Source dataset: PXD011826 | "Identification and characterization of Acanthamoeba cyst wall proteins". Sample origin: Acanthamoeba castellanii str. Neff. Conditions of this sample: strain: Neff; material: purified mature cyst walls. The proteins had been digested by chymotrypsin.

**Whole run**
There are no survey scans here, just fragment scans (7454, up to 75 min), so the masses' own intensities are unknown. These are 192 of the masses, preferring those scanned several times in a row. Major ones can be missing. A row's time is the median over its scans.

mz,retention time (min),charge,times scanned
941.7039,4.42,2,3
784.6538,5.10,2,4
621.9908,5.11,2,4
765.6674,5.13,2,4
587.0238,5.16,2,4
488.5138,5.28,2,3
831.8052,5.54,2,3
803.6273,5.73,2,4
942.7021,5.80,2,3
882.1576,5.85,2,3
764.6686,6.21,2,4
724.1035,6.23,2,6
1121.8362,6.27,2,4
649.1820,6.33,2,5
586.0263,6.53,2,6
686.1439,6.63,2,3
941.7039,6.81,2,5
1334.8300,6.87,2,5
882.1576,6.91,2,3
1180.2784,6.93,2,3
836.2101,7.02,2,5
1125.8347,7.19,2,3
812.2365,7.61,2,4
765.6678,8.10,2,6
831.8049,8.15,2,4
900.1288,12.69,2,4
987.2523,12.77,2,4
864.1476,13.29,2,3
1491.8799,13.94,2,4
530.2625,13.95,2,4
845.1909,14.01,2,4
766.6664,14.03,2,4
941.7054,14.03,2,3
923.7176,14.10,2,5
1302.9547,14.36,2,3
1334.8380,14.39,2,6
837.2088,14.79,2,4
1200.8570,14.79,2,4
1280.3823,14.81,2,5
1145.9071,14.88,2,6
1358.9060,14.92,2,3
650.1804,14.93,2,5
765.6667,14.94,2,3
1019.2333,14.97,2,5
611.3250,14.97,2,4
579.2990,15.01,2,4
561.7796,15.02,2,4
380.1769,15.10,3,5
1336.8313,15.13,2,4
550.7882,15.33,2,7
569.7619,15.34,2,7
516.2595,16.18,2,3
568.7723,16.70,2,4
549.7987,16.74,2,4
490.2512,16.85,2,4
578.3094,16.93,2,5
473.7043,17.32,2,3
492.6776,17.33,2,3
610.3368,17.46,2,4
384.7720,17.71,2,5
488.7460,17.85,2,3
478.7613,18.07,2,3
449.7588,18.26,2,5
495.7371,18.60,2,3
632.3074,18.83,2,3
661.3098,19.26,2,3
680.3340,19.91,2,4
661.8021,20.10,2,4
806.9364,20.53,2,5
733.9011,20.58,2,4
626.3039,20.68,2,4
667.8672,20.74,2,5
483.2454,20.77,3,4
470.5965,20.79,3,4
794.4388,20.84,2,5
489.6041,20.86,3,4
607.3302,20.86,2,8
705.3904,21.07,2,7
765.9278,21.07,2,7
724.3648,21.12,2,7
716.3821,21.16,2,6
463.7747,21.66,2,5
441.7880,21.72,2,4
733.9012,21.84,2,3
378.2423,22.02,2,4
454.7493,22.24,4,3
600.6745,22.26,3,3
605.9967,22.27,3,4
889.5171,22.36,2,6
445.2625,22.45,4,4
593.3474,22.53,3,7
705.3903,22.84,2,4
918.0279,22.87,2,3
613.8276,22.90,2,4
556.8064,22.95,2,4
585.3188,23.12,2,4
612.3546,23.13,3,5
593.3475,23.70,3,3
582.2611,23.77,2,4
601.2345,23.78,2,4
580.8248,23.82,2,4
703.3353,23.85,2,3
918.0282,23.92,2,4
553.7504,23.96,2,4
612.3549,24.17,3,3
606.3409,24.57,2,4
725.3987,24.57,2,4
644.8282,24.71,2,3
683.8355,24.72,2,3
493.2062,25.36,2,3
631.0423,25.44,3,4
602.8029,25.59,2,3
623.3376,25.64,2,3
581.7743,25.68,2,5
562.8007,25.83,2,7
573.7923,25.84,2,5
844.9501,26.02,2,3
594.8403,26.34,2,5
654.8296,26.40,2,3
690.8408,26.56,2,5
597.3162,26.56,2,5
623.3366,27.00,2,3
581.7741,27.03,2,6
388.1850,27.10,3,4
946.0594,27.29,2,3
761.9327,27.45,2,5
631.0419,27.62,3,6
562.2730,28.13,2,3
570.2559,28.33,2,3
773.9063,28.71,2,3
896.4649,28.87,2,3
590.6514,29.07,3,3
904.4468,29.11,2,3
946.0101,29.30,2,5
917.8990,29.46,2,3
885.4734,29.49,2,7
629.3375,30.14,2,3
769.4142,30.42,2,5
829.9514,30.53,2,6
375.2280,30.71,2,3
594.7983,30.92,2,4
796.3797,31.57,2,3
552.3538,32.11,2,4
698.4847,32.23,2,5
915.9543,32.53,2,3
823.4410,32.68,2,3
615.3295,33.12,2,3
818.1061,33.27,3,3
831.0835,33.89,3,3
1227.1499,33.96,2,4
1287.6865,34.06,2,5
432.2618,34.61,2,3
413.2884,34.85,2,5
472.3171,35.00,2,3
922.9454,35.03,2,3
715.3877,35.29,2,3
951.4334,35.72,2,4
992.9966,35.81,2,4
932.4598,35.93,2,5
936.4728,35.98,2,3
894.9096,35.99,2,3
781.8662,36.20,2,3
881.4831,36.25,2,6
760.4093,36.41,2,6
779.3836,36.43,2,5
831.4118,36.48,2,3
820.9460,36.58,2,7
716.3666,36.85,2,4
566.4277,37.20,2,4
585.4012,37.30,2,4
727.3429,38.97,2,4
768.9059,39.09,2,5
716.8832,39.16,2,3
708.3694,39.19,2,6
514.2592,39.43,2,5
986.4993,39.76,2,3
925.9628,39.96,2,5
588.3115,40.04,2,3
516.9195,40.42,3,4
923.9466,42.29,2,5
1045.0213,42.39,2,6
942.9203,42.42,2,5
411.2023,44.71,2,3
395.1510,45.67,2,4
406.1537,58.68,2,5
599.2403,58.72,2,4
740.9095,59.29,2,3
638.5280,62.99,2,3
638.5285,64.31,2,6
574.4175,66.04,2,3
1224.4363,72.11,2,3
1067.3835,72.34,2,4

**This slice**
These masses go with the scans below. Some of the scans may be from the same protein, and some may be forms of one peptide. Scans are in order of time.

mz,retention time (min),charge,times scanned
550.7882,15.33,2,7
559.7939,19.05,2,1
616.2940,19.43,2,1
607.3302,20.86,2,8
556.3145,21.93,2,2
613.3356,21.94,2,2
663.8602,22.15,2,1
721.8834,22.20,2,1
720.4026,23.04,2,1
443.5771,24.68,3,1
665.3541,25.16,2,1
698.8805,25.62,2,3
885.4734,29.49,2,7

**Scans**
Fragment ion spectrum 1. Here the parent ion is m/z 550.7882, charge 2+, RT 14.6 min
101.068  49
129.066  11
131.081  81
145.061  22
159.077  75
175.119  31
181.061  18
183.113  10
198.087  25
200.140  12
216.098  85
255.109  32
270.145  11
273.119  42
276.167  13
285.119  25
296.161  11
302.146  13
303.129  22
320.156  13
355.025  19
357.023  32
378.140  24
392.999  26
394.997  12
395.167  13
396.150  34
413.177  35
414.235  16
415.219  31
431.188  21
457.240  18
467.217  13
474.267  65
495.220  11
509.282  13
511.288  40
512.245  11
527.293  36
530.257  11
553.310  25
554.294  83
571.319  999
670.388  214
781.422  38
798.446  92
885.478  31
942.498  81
Peak labels: 129.066 is int(AG) | 131.081 is a2 | 145.061 is int(GS) | 159.077 is b2 | 175.119 is y1 | 198.087 is b3-18 | 216.098 is b3 | 255.109 is int(GSQ-18) | 273.119 is int(GSQ) | 276.167 is y2 | 285.119 is b4-18 | 296.161 is int(PPT) | 303.129 is b4 | 413.177 is b5-18 | 431.188 is b5 | 457.240 is y4-17 | 474.267 is y4 | 512.245 is b6-18 | 530.257 is b6 | 553.310 is y5-18 | 554.294 is y5-17 | 571.319 is y5 | 670.388 is y6 | 781.422 is y7-17 | 798.446 is y7 | 885.478 is y8 | 942.498 is y9
Matches: {"SAGSQVPPTTR": "confident"}
Protein: Carbohydrate binding domain cbm49 protein (ACA1_245650, L8GK98)

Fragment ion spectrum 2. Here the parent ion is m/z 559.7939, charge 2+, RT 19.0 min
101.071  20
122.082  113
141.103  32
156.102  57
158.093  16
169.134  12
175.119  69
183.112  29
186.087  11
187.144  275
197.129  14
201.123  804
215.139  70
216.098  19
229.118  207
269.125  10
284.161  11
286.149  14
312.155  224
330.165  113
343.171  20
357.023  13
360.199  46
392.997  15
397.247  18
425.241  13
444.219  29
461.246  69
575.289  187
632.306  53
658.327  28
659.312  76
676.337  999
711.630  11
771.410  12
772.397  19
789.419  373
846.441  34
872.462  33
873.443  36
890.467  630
Peak labels: 101.071 is Imm-Q | 158.093 is y1-17 | 175.119 is y1 | 186.087 is int(GQ) | 187.144 is int(IT-28) | 197.129 is int(IT-18) | 201.123 is a2 | 215.139 is int(IT) | 216.098 is int(TN) | 229.118 is b2 | 286.149 is y2-17 | 312.155 is b3-18 | 330.165 is b3 | 343.171 is y3-17 | 360.199 is y3 | 425.241 is b4-18 | 444.219 is y4-17 | 461.246 is y4 | 575.289 is y5 | 658.327 is y6-18 | 659.312 is y6-17 | 676.337 is y6 | 771.410 is y7-18 | 772.397 is y7-17 | 789.419 is y7 | 872.462 is y8-18 | 873.443 is y8-17 | 890.467 is y8
Matches: {"DITITNTGQR": "confident"}
Protein: Carbohydrate binding domain cbm49 protein (ACA1_245650, L8GK98)

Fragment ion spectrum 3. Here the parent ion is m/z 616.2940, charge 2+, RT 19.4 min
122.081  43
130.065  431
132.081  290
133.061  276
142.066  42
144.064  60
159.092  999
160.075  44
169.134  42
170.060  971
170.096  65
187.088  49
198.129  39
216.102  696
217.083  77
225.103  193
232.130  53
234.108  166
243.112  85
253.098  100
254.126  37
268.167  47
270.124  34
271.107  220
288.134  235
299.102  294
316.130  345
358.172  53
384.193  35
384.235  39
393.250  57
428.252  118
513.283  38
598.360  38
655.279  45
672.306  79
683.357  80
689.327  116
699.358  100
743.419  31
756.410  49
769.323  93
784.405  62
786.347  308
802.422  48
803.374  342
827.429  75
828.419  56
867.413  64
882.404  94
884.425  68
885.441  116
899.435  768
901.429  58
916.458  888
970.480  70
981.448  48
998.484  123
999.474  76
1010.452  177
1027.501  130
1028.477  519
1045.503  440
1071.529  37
Peak labels: 133.061 is y1 | 159.092 is Imm-W | 216.102 is y2-18 | 217.083 is y2-17 | 234.108 is y2 | 288.134 is a2 | 316.130 is b2 | 384.235 is int(LNR) | 672.306 is y6-17 | 689.327 is y6 | 699.358 is b5 | 786.347 is y7-17 | 803.374 is y7 | 867.413 is b7-17 | 899.435 is y8-17 | 916.458 is y8 | 970.480 is a8 | 981.448 is b8-17 | 998.484 is b8 | 1027.501 is y9-18 | 1028.477 is y9-17 | 1045.503 is y9
Matches: {"WELNRQGNTN": "confident"}
Protein: Carbohydrate binding domain cbm49 protein (ACA1_245650, L8GK98)

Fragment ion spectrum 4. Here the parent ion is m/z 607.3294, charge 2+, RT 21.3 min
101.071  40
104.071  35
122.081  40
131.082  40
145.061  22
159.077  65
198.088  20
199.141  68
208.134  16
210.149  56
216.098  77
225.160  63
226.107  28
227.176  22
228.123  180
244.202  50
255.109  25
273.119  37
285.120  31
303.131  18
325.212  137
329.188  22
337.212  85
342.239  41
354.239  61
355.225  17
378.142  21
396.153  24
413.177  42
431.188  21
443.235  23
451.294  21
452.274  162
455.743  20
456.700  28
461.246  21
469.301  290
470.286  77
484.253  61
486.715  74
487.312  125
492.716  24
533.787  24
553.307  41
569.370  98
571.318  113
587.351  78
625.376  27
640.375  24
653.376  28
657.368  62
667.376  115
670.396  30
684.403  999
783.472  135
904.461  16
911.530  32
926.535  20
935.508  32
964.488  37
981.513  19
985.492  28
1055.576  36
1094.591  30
Against scan 1, the neutral mass is about 113.08 Da heavier. Shared peaks include scan 1's b2, b3, b4 and b5. Shifted by that mass: that scan's y4 to 587.351 (y5 here), y5 to 684.403 (y6 here), y6 to 783.472 (y7 here), y7 to 911.530 (y8 here), y9 to 1055.576 (y10 here).
Peak labels: 101.071 is Imm-Q | 131.082 is a2 | 159.077 is b2 | 198.088 is b3-18 | 216.098 is b3 | 255.109 is int(GSQ-18) | 273.119 is int(GSQ) | 285.120 is b4-18 | 303.131 is b4 | 413.177 is b5-18 | 431.188 is b5 | 553.307 is int(PPTTR) | 587.351 is y5 | 667.376 is y6-17 | 684.403 is y6 | 783.472 is y7 | 911.530 is y8 | 1055.576 is y10
Matches: {"SAGSQVPPTTRL": "confident"}
Protein: Carbohydrate binding domain cbm49 protein (ACA1_245650, L8GK98)

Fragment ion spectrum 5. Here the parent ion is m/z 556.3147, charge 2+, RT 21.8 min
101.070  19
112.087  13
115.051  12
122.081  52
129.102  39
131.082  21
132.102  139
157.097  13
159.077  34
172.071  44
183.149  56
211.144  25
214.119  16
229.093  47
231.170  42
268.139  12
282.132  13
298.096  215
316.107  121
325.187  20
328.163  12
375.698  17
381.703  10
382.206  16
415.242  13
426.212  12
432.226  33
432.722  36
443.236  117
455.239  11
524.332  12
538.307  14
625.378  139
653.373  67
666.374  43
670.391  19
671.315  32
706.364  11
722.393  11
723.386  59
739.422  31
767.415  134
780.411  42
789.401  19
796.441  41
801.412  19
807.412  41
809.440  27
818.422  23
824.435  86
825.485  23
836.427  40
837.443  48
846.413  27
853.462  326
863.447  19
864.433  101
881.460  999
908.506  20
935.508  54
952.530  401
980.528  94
Peak labels: 101.070 is Imm-Q | 112.087 is Imm-R-17 | 115.051 is int(GG) | 129.102 is int(GV-28) | 131.082 is a2 | 132.102 is y1 | 157.097 is int(GV) | 159.077 is b2 | 172.071 is int(NG) | 183.149 is int(PL-28) | 211.144 is int(PL) | 214.119 is int(GGV) | 229.093 is int(NGG) | 231.170 is y2 | 325.187 is int(PLN) | 328.163 is int(NGGV) | 375.698 is b7-17^2 | 382.206 is int(PLNG) | 415.242 is a4 | 426.212 is b4-17 | 432.226 is b9-18^2 | 432.722 is b9-17^2 | 443.236 is b4 | 625.378 is a6 | 653.373 is b6 | 739.422 is a7 | 767.415 is b7 | 796.441 is a8 | 807.412 is b8-17 | 824.435 is b8 | 825.485 is y8 | 853.462 is a9 | 863.447 is b9-18 | 864.433 is b9-17 | 881.460 is b9 | 952.530 is a10 | 980.528 is b10
Matches: {"TGQRPLNGGVL": "confident"}
Protein: Carbohydrate binding domain cbm49 protein (ACA1_245650, L8GK98)

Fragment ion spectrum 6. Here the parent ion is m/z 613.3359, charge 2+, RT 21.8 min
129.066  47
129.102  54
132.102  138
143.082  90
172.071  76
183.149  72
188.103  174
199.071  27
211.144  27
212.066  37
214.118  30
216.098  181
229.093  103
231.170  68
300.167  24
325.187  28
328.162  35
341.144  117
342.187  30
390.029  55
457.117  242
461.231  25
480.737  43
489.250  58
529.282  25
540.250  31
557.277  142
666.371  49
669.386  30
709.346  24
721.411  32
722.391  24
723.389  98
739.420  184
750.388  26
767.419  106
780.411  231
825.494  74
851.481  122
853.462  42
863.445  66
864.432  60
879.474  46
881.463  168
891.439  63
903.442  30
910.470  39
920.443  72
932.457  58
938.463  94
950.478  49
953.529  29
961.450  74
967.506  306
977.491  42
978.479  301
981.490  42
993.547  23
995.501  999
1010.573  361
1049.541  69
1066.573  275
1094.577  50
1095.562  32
Compared with scan 5, this peptide measures about 114.04 Da heavier. Shared peaks include scan 5's y1, y2 and y8. Moved by the same mass: that scan's b4 to 557.277 (b5 here), b6 to 767.419 (b7 here), b7 to 881.463 (b8 here), b9 to 995.501 (b10 here), b10 to 1094.577 (b11 here).
Peak labels: 132.102 is y1 | 172.071 is int(NG) | 183.149 is int(PL-28) | 188.103 is a2 | 199.071 is b2-17 | 211.144 is int(PL) | 214.118 is int(GGV) | 216.098 is b2 | 229.093 is int(NGG) | 231.170 is y2 | 325.187 is int(PLN) | 328.162 is int(NGGV) | 342.187 is int(GQR) | 461.231 is b9-17^2 | 489.250 is b10-18^2 | 529.282 is a5 | 540.250 is b5-17 | 557.277 is b5 | 669.386 is y7 | 739.420 is a7 | 750.388 is b7-17 | 767.419 is b7 | 825.494 is y8 | 853.462 is a8 | 863.445 is b8-18 | 864.432 is b8-17 | 881.463 is b8 | 967.506 is a10 | 977.491 is b10-18 | 978.479 is b10-17 | 993.547 is y10-17 | 995.501 is b10 | 1010.573 is y10 | 1066.573 is a11 | 1094.577 is b11
Matches: {"NTGQRPLNGGVL": "confident"}
Protein: Carbohydrate binding domain cbm49 protein (ACA1_245650, L8GK98)

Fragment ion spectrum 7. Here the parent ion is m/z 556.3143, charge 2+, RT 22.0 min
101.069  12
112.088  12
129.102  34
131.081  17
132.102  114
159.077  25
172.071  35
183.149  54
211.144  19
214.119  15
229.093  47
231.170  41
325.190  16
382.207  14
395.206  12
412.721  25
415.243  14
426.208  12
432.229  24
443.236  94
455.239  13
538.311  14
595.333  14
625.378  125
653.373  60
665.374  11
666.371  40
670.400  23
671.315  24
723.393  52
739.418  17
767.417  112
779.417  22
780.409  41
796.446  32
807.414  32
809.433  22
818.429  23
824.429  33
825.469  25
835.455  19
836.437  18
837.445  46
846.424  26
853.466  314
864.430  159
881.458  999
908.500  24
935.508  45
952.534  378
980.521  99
Same precursor as scan 5 and at about the same time. Shared peaks include scan 5's b2, b4, b6, b7, b9, b10, y1 and y2.
Peak labels: 112.088 is Imm-R-17 | 131.081 is a2 | 132.102 is y1 | 159.077 is b2 | 172.071 is int(NG) | 183.149 is int(PL-28) | 211.144 is int(PL) | 214.119 is int(GGV) | 229.093 is int(NGG) | 231.170 is y2 | 382.207 is int(PLNG) | 412.721 is b8^2 | 415.243 is a4 | 426.208 is b4-17 | 432.229 is b9-18^2 | 443.236 is b4 | 625.378 is a6 | 653.373 is b6 | 739.418 is a7 | 767.417 is b7 | 807.414 is b8-17 | 853.466 is a9 | 864.430 is b9-17 | 881.458 is b9 | 952.534 is a10 | 980.521 is b10
Matches: {"TGQRPLNGGVL": "confident"}
Protein: Carbohydrate binding domain cbm49 protein (ACA1_245650, L8GK98)

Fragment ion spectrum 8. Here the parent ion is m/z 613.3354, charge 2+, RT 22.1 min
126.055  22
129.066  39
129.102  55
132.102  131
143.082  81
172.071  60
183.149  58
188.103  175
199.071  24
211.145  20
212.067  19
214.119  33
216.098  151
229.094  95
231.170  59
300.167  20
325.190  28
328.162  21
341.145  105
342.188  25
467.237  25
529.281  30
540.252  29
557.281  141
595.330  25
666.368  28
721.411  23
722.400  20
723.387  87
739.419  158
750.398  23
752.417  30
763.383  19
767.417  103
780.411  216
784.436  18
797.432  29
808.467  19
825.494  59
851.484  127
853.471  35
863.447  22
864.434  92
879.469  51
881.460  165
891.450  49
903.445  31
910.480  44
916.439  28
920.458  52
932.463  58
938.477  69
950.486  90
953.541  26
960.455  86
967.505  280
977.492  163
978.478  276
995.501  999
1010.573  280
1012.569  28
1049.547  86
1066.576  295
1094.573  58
Same precursor as scan 6 and at about the same time. Recurring here: scan 6's b7, b8, b10, b11, y1, y2, y8 and y10.
Peak labels: 132.102 is y1 | 172.071 is int(NG) | 183.149 is int(PL-28) | 188.103 is a2 | 199.071 is b2-17 | 211.145 is int(PL) | 214.119 is int(GGV) | 216.098 is b2 | 229.094 is int(NGG) | 231.170 is y2 | 325.190 is int(PLN) | 328.162 is int(NGGV) | 342.188 is int(GQR) | 529.281 is a5 | 540.252 is b5-17 | 557.281 is b5 | 739.419 is a7 | 767.417 is b7 | 808.467 is y8-17 | 825.494 is y8 | 863.447 is b8-18 | 864.434 is b8-17 | 881.460 is b8 | 910.480 is a9 | 938.477 is b9 | 967.505 is a10 | 977.492 is b10-18 | 978.478 is b10-17 | 995.501 is b10 | 1010.573 is y10 | 1066.576 is a11 | 1094.573 is b11
Matches: {"NTGQRPLNGGVL": "confident"}
Protein: Carbohydrate binding domain cbm49 protein (ACA1_245650, L8GK98)

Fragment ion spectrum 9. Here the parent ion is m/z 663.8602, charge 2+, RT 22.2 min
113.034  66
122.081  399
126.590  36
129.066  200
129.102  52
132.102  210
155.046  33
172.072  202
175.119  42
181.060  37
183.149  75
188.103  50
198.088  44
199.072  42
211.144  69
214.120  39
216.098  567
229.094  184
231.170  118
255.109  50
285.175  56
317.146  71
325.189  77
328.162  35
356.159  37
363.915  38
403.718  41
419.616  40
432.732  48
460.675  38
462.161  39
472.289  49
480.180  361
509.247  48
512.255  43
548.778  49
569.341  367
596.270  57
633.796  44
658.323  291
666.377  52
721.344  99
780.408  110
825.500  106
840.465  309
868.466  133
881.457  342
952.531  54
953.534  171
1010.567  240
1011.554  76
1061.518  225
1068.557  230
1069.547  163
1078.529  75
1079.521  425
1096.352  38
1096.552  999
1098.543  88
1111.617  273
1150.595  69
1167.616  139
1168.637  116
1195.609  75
Relative to scan 6, the neutral mass is about 101.05 Da heavier. The peaks in common include that scan's y1, y2, y8 and y10. Moved by the same mass: scan 6's b2 to 317.146 (b3 here), b5 to 658.323 (b6 here), b7 to 868.466 (b8 here), b10 to 1096.552 (b11 here), b11 to 1195.609 (b12 here).
Peak labels: 132.102 is y1 | 172.072 is int(NG) | 183.149 is int(PL-28) | 188.103 is a2 | 198.088 is b2-18 | 199.072 is b2-17 | 211.144 is int(PL) | 214.120 is int(GGV) | 216.098 is b2 | 229.094 is int(NGG) | 231.170 is y2 | 317.146 is b3 | 325.189 is int(PLN) | 328.162 is int(NGGV) | 356.159 is b4-18 | 548.778 is b11^2 | 658.323 is b6 | 825.500 is y8 | 840.465 is a8 | 868.466 is b8 | 953.534 is y9 | 1010.567 is y10 | 1068.557 is a11 | 1078.529 is b11-18 | 1079.521 is b11-17 | 1096.552 is b11 | 1111.617 is y11 | 1167.616 is a12 | 1195.609 is b12
Matches: {"TNTGQRPLNGGVL": "confident"}
Protein: Carbohydrate binding domain cbm49 protein (ACA1_245650, L8GK98)

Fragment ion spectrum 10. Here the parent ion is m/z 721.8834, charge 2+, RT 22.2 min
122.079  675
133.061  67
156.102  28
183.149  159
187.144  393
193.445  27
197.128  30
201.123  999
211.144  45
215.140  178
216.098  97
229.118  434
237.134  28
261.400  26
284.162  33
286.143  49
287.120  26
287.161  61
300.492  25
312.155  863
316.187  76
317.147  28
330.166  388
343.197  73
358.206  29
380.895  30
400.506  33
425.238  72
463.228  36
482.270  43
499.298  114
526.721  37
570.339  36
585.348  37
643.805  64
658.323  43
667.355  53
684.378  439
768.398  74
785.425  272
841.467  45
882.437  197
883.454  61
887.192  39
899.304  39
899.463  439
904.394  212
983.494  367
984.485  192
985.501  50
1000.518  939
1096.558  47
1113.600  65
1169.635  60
Compared with scan 2, the neutral mass is about 324.18 Da heavier. The peaks in common include scan 2's b2 and b3. Shifted by that mass: scan 2's y1 to 499.298 (y4 here), y3 to 684.378 (y6 here), y4 to 785.425 (y7 here), y5 to 899.463 (y8 here), y6 to 1000.518 (y9 here).
Peak labels: 133.061 is y1 | 183.149 is int(PL-28) | 187.144 is int(IT-28) | 197.128 is int(IT-18) | 201.123 is a2 | 211.144 is int(PL) | 215.140 is int(IT) | 216.098 is int(TN) | 229.118 is b2 | 312.155 is b3-18 | 316.187 is int(TIT) | 317.147 is int(TNT) | 330.166 is b3 | 343.197 is y3 | 425.238 is b4-18 | 482.270 is y4-17 | 499.298 is y4 | 667.355 is y6-17 | 684.378 is y6 | 768.398 is y7-17 | 785.425 is y7 | 882.437 is y8-17 | 899.463 is y8 | 983.494 is y9-17 | 1000.518 is y9 | 1113.600 is y10
Matches: {"DITITNTGQRPLN": "confident"}
Protein: Carbohydrate binding domain cbm49 protein (ACA1_245650, L8GK98)

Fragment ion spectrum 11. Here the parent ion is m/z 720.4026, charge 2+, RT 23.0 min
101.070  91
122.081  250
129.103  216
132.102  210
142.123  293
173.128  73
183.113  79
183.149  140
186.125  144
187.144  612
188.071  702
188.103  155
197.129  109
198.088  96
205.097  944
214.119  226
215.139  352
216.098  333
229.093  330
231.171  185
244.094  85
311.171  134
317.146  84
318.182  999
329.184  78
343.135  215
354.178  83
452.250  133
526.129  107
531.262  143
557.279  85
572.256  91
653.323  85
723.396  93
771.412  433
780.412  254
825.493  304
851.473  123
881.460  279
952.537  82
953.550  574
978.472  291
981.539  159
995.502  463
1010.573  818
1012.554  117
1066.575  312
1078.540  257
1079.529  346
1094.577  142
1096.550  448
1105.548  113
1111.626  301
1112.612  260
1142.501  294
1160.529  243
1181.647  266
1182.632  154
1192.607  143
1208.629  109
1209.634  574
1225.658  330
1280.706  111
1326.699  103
Compared with scan 9, this peptide measures about 113.08 Da heavier. Shared peaks include that scan's y1, y2, y8, y9, y10 and y11. Shifted by that mass: that scan's b2 to 329.184 (b3 here), b6 to 771.412 (b7 here), b8 to 981.539 (b9 here), b11 to 1209.634 (b12 here).
Peak labels: 101.070 is Imm-Q | 132.102 is y1 | 187.144 is a2 | 197.129 is b2-18 | 214.119 is int(GGV) | 215.139 is b2 | 229.093 is int(NGG) | 231.171 is y2 | 311.171 is b3-18 | 317.146 is int(TNT) | 329.184 is b3 | 771.412 is b7 | 825.493 is y8 | 953.550 is y9 | 981.539 is b9 | 1010.573 is y10 | 1111.626 is y11 | 1192.607 is b12-17 | 1208.629 is y12-17 | 1209.634 is b12 | 1225.658 is y12 | 1326.699 is y13
Matches: {"ITNTGQRPLNGGVL": "confident"}
Protein: Carbohydrate binding domain cbm49 protein (ACA1_245650, L8GK98)

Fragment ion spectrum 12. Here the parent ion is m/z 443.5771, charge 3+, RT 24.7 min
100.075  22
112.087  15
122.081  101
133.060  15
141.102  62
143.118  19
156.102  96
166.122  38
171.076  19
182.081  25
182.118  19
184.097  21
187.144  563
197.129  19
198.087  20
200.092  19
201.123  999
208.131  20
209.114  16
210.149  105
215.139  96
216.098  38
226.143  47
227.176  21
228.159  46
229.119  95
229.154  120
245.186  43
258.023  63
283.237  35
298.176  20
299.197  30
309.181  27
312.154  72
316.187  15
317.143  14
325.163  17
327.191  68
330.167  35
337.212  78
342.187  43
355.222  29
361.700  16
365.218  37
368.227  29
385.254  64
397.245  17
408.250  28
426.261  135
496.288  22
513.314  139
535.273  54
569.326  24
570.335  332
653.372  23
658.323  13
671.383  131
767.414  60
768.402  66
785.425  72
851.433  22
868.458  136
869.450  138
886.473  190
Compared with scan 10, the neutral mass is about 114.04 Da lighter. Shared peaks include scan 10's b2 and b3. Moved by the same mass: scan 10's y3 to 229.154 (y2 here), y4 to 385.254 (y3 here), y6 to 570.335 (y5 here), y7 to 671.383 (y6 here), y8 to 785.425 (y7 here).
Peak labels: 112.087 is Imm-R-17 | 187.144 is int(IT-28) | 197.129 is int(IT-18) | 198.087 is int(TN-18) | 201.123 is a2 | 215.139 is int(IT) | 216.098 is int(TN) | 229.119 is b2 | 229.154 is y2 | 298.176 is int(TIT-18) | 312.154 is b3-18 | 316.187 is int(TIT) | 317.143 is int(TNT) | 327.191 is y6-18^2 | 330.167 is b3 | 342.187 is int(GQR) | 368.227 is y3-17 | 385.254 is y3 | 496.288 is y4-17 | 513.314 is y4 | 570.335 is y5 | 653.372 is y6-18 | 671.383 is y6 | 767.414 is y7-18 | 768.402 is y7-17 | 785.425 is y7 | 868.458 is y8-18 | 869.450 is y8-17 | 886.473 is y8
Matches: {"DITITNTGQRPL": "confident"}
Protein: Carbohydrate binding domain cbm49 protein (ACA1_245650, L8GK98)

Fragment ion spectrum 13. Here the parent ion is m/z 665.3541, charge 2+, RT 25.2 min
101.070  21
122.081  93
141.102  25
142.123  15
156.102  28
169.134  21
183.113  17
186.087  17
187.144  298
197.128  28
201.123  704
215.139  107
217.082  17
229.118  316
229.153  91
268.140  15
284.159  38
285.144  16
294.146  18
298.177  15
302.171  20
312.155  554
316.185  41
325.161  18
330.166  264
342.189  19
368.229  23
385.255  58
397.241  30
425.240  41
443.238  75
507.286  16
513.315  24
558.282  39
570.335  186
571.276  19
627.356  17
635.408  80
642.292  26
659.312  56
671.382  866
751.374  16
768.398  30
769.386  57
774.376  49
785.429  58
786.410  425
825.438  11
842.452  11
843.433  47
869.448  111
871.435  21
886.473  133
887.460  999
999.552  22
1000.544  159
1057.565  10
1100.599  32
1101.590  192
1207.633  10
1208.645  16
Against scan 12, this peptide measures about 0.98 Da heavier. The peaks in common include scan 12's b2, b3, y2, y3, y4, y5 and y6. Moved by the same mass: scan 12's y7 to 786.410, y8 to 887.460.
Peak labels: 101.070 is Imm-Q | 186.087 is int(GQ) | 187.144 is int(IT-28) | 197.128 is int(IT-18) | 201.123 is a2 | 215.139 is int(IT) | 217.082 is int(TN[+0.9840]) | 229.118 is b2 | 229.153 is y2 | 298.177 is int(TIT-18) | 302.171 is a3 | 312.155 is b3-18 | 316.185 is int(TIT) | 330.166 is b3 | 342.189 is int(GQR) | 368.229 is y3-17 | 385.255 is y3 | 425.240 is b4-18 | 443.238 is int(TGQR) | 513.315 is y4 | 570.335 is y5 | 642.292 is b6-17 | 671.382 is y6 | 768.398 is y7-18 | 769.386 is y7-17 | 786.410 is y7 | 869.448 is y8-18 | 887.460 is y8 | 1000.544 is y9 | 1101.590 is y10
Matches: {"DITITN[+0.9840]TGQRPL": "confident"}
Protein: Carbohydrate binding domain cbm49 protein (ACA1_245650, L8GK98)

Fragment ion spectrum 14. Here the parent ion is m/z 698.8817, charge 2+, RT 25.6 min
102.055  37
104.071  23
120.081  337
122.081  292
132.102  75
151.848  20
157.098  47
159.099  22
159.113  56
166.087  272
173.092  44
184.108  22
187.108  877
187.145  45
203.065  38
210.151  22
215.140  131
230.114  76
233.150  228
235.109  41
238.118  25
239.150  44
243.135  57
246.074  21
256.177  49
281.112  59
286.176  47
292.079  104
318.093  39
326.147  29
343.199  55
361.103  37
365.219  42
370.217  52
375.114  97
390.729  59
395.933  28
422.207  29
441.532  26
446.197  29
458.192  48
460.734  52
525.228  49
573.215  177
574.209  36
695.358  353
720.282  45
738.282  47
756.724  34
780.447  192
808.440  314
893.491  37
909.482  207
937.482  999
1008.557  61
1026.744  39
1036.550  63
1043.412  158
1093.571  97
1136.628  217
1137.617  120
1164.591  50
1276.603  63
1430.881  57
Peak labels: 102.055 is Imm-E | 132.102 is y1 | 215.140 is y2-18 | 230.114 is int(GAT) | 233.150 is y2 | 239.150 is b2-17 | 256.177 is b2 | 286.176 is y3-18 | 326.147 is int(NPGG) | 343.199 is y4-18 | 370.217 is b3 | 460.734 is b9-17^2 | 695.358 is b7 | 780.447 is a8 | 808.440 is b8 | 909.482 is a9 | 937.482 is b9 | 1008.557 is a10 | 1036.550 is b10 | 1093.571 is b11 | 1164.591 is b12
Matches: {"VRNPGGNIEVGATL": "confident"}
Protein: Carbohydrate binding domain cbm49 protein (ACA1_245650, L8GK98)

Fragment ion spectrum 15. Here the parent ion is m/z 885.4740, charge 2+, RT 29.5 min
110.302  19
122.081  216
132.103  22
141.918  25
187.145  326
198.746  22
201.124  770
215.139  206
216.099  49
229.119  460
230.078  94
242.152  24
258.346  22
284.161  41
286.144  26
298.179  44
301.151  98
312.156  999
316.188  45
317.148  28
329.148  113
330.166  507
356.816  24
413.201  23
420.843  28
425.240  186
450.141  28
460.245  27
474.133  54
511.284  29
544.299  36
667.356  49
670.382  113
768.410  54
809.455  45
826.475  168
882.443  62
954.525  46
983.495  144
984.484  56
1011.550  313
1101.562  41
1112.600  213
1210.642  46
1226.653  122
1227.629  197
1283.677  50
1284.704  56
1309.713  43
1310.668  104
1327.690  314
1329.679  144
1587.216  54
Against scan 13, the neutral mass is about 440.24 Da heavier. The peaks in common include that scan's b2 and b3. Shifted by that mass: scan 13's y7 to 1226.653 (y12 here), y8 to 1327.690 (y13 here).
Peak labels: 132.103 is y1 | 187.145 is int(IT-28) | 201.124 is a2 | 215.139 is int(IT) | 216.099 is int(TN) | 229.119 is b2 | 230.078 is int(N[+0.9840]GG) | 298.179 is int(TIT-18) | 312.156 is b3-18 | 316.188 is int(TIT) | 317.148 is int(TNT) | 329.148 is int(N[+0.9840]GGV) | 330.166 is b3 | 425.240 is b4-18 | 460.245 is y5 | 544.299 is b5 | 670.382 is y7 | 809.455 is y8-17 | 826.475 is y8 | 954.525 is y9 | 1011.550 is y10 | 1112.600 is y11 | 1226.653 is y12 | 1310.668 is y13-17 | 1327.690 is y13
Matches: {"DITITNTGQRPLN[+0.9840]GGVL": "probable"}
Protein: Carbohydrate binding domain cbm49 protein (ACA1_245650, L8GK98)

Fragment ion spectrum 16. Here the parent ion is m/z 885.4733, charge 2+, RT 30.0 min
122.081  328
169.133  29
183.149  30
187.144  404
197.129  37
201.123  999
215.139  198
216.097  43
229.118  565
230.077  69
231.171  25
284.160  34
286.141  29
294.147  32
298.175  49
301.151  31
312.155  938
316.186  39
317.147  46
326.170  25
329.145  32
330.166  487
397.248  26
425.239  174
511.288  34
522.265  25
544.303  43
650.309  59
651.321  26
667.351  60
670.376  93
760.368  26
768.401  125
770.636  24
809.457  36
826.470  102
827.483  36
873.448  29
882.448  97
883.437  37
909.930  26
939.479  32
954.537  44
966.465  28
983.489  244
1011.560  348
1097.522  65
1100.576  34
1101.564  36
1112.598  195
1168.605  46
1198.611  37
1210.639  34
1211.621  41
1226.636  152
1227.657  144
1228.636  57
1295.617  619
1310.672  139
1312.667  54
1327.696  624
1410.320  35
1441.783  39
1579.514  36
The same precursor as scan 15 and at about the same time. Shared peaks include that scan's b5, y7, y8, y9, y10, y11, y12 and y13.
Peak labels: 187.144 is int(IT-28) | 197.129 is int(IT-18) | 201.123 is a2 | 215.139 is int(IT) | 216.097 is int(TN) | 229.118 is b2 | 230.077 is int(N[+0.9840]GG) | 231.171 is y2 | 286.141 is int(LN[+0.9840]G) | 298.175 is int(TIT-18) | 312.155 is b3-18 | 316.186 is int(TIT) | 317.147 is int(TNT) | 326.170 is int(PLN[+0.9840]) | 329.145 is int(N[+0.9840]GGV) | 330.166 is b3 | 425.239 is b4-18 | 544.303 is b5 | 670.376 is y7 | 809.457 is y8-17 | 826.470 is y8 | 954.537 is y9 | 1011.560 is y10 | 1100.576 is b10 | 1112.598 is y11 | 1226.636 is y12 | 1310.672 is y13-17 | 1327.696 is y13
Matches: {"DITITNTGQRPLN[+0.9840]GGVL": "probable"}
Protein: Carbohydrate binding domain cbm49 protein (ACA1_245650, L8GK98)

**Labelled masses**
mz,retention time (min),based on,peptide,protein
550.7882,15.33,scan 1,SAGSQVPPTTR,Carbohydrate binding domain cbm49 protein (L8GK98)
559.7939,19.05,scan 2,DITITNTGQR,Carbohydrate binding domain cbm49 protein (L8GK98)
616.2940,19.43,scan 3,WELNRQGNTN,Carbohydrate binding domain cbm49 protein (L8GK98)
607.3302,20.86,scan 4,SAGSQVPPTTRL,Carbohydrate binding domain cbm49 protein (L8GK98)
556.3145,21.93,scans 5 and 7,TGQRPLNGGVL,Carbohydrate binding domain cbm49 protein (L8GK98)
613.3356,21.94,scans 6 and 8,NTGQRPLNGGVL,Carbohydrate binding domain cbm49 protein (L8GK98)
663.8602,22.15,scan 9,TNTGQRPLNGGVL,Carbohydrate binding domain cbm49 protein (L8GK98)
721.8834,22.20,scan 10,DITITNTGQRPLN,Carbohydrate binding domain cbm49 protein (L8GK98)
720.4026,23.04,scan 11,ITNTGQRPLNGGVL,Carbohydrate binding domain cbm49 protein (L8GK98)
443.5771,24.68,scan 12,DITITNTGQRPL,Carbohydrate binding domain cbm49 protein (L8GK98)
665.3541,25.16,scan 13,DITITN[+0.9840]TGQRPL,Carbohydrate binding domain cbm49 protein (L8GK98)
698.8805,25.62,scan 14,VRNPGGNIEVGATL,Carbohydrate binding domain cbm49 protein (L8GK98)
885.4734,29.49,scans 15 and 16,DITITNTGQRPLN[+0.9840]GGVL,Carbohydrate binding domain cbm49 protein (L8GK98)

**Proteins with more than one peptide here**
- Scans 1, 2, 3, 4, 5, 6, 7, 8, 9, 10, 11, 12, 13, 14, 15 and 16: 12 peptides of Carbohydrate binding domain cbm49 protein (ACA1_245650, L8GK98). These scans cover residues 244-257, 268-279, 347-363 and 378-387 of its 431 residues.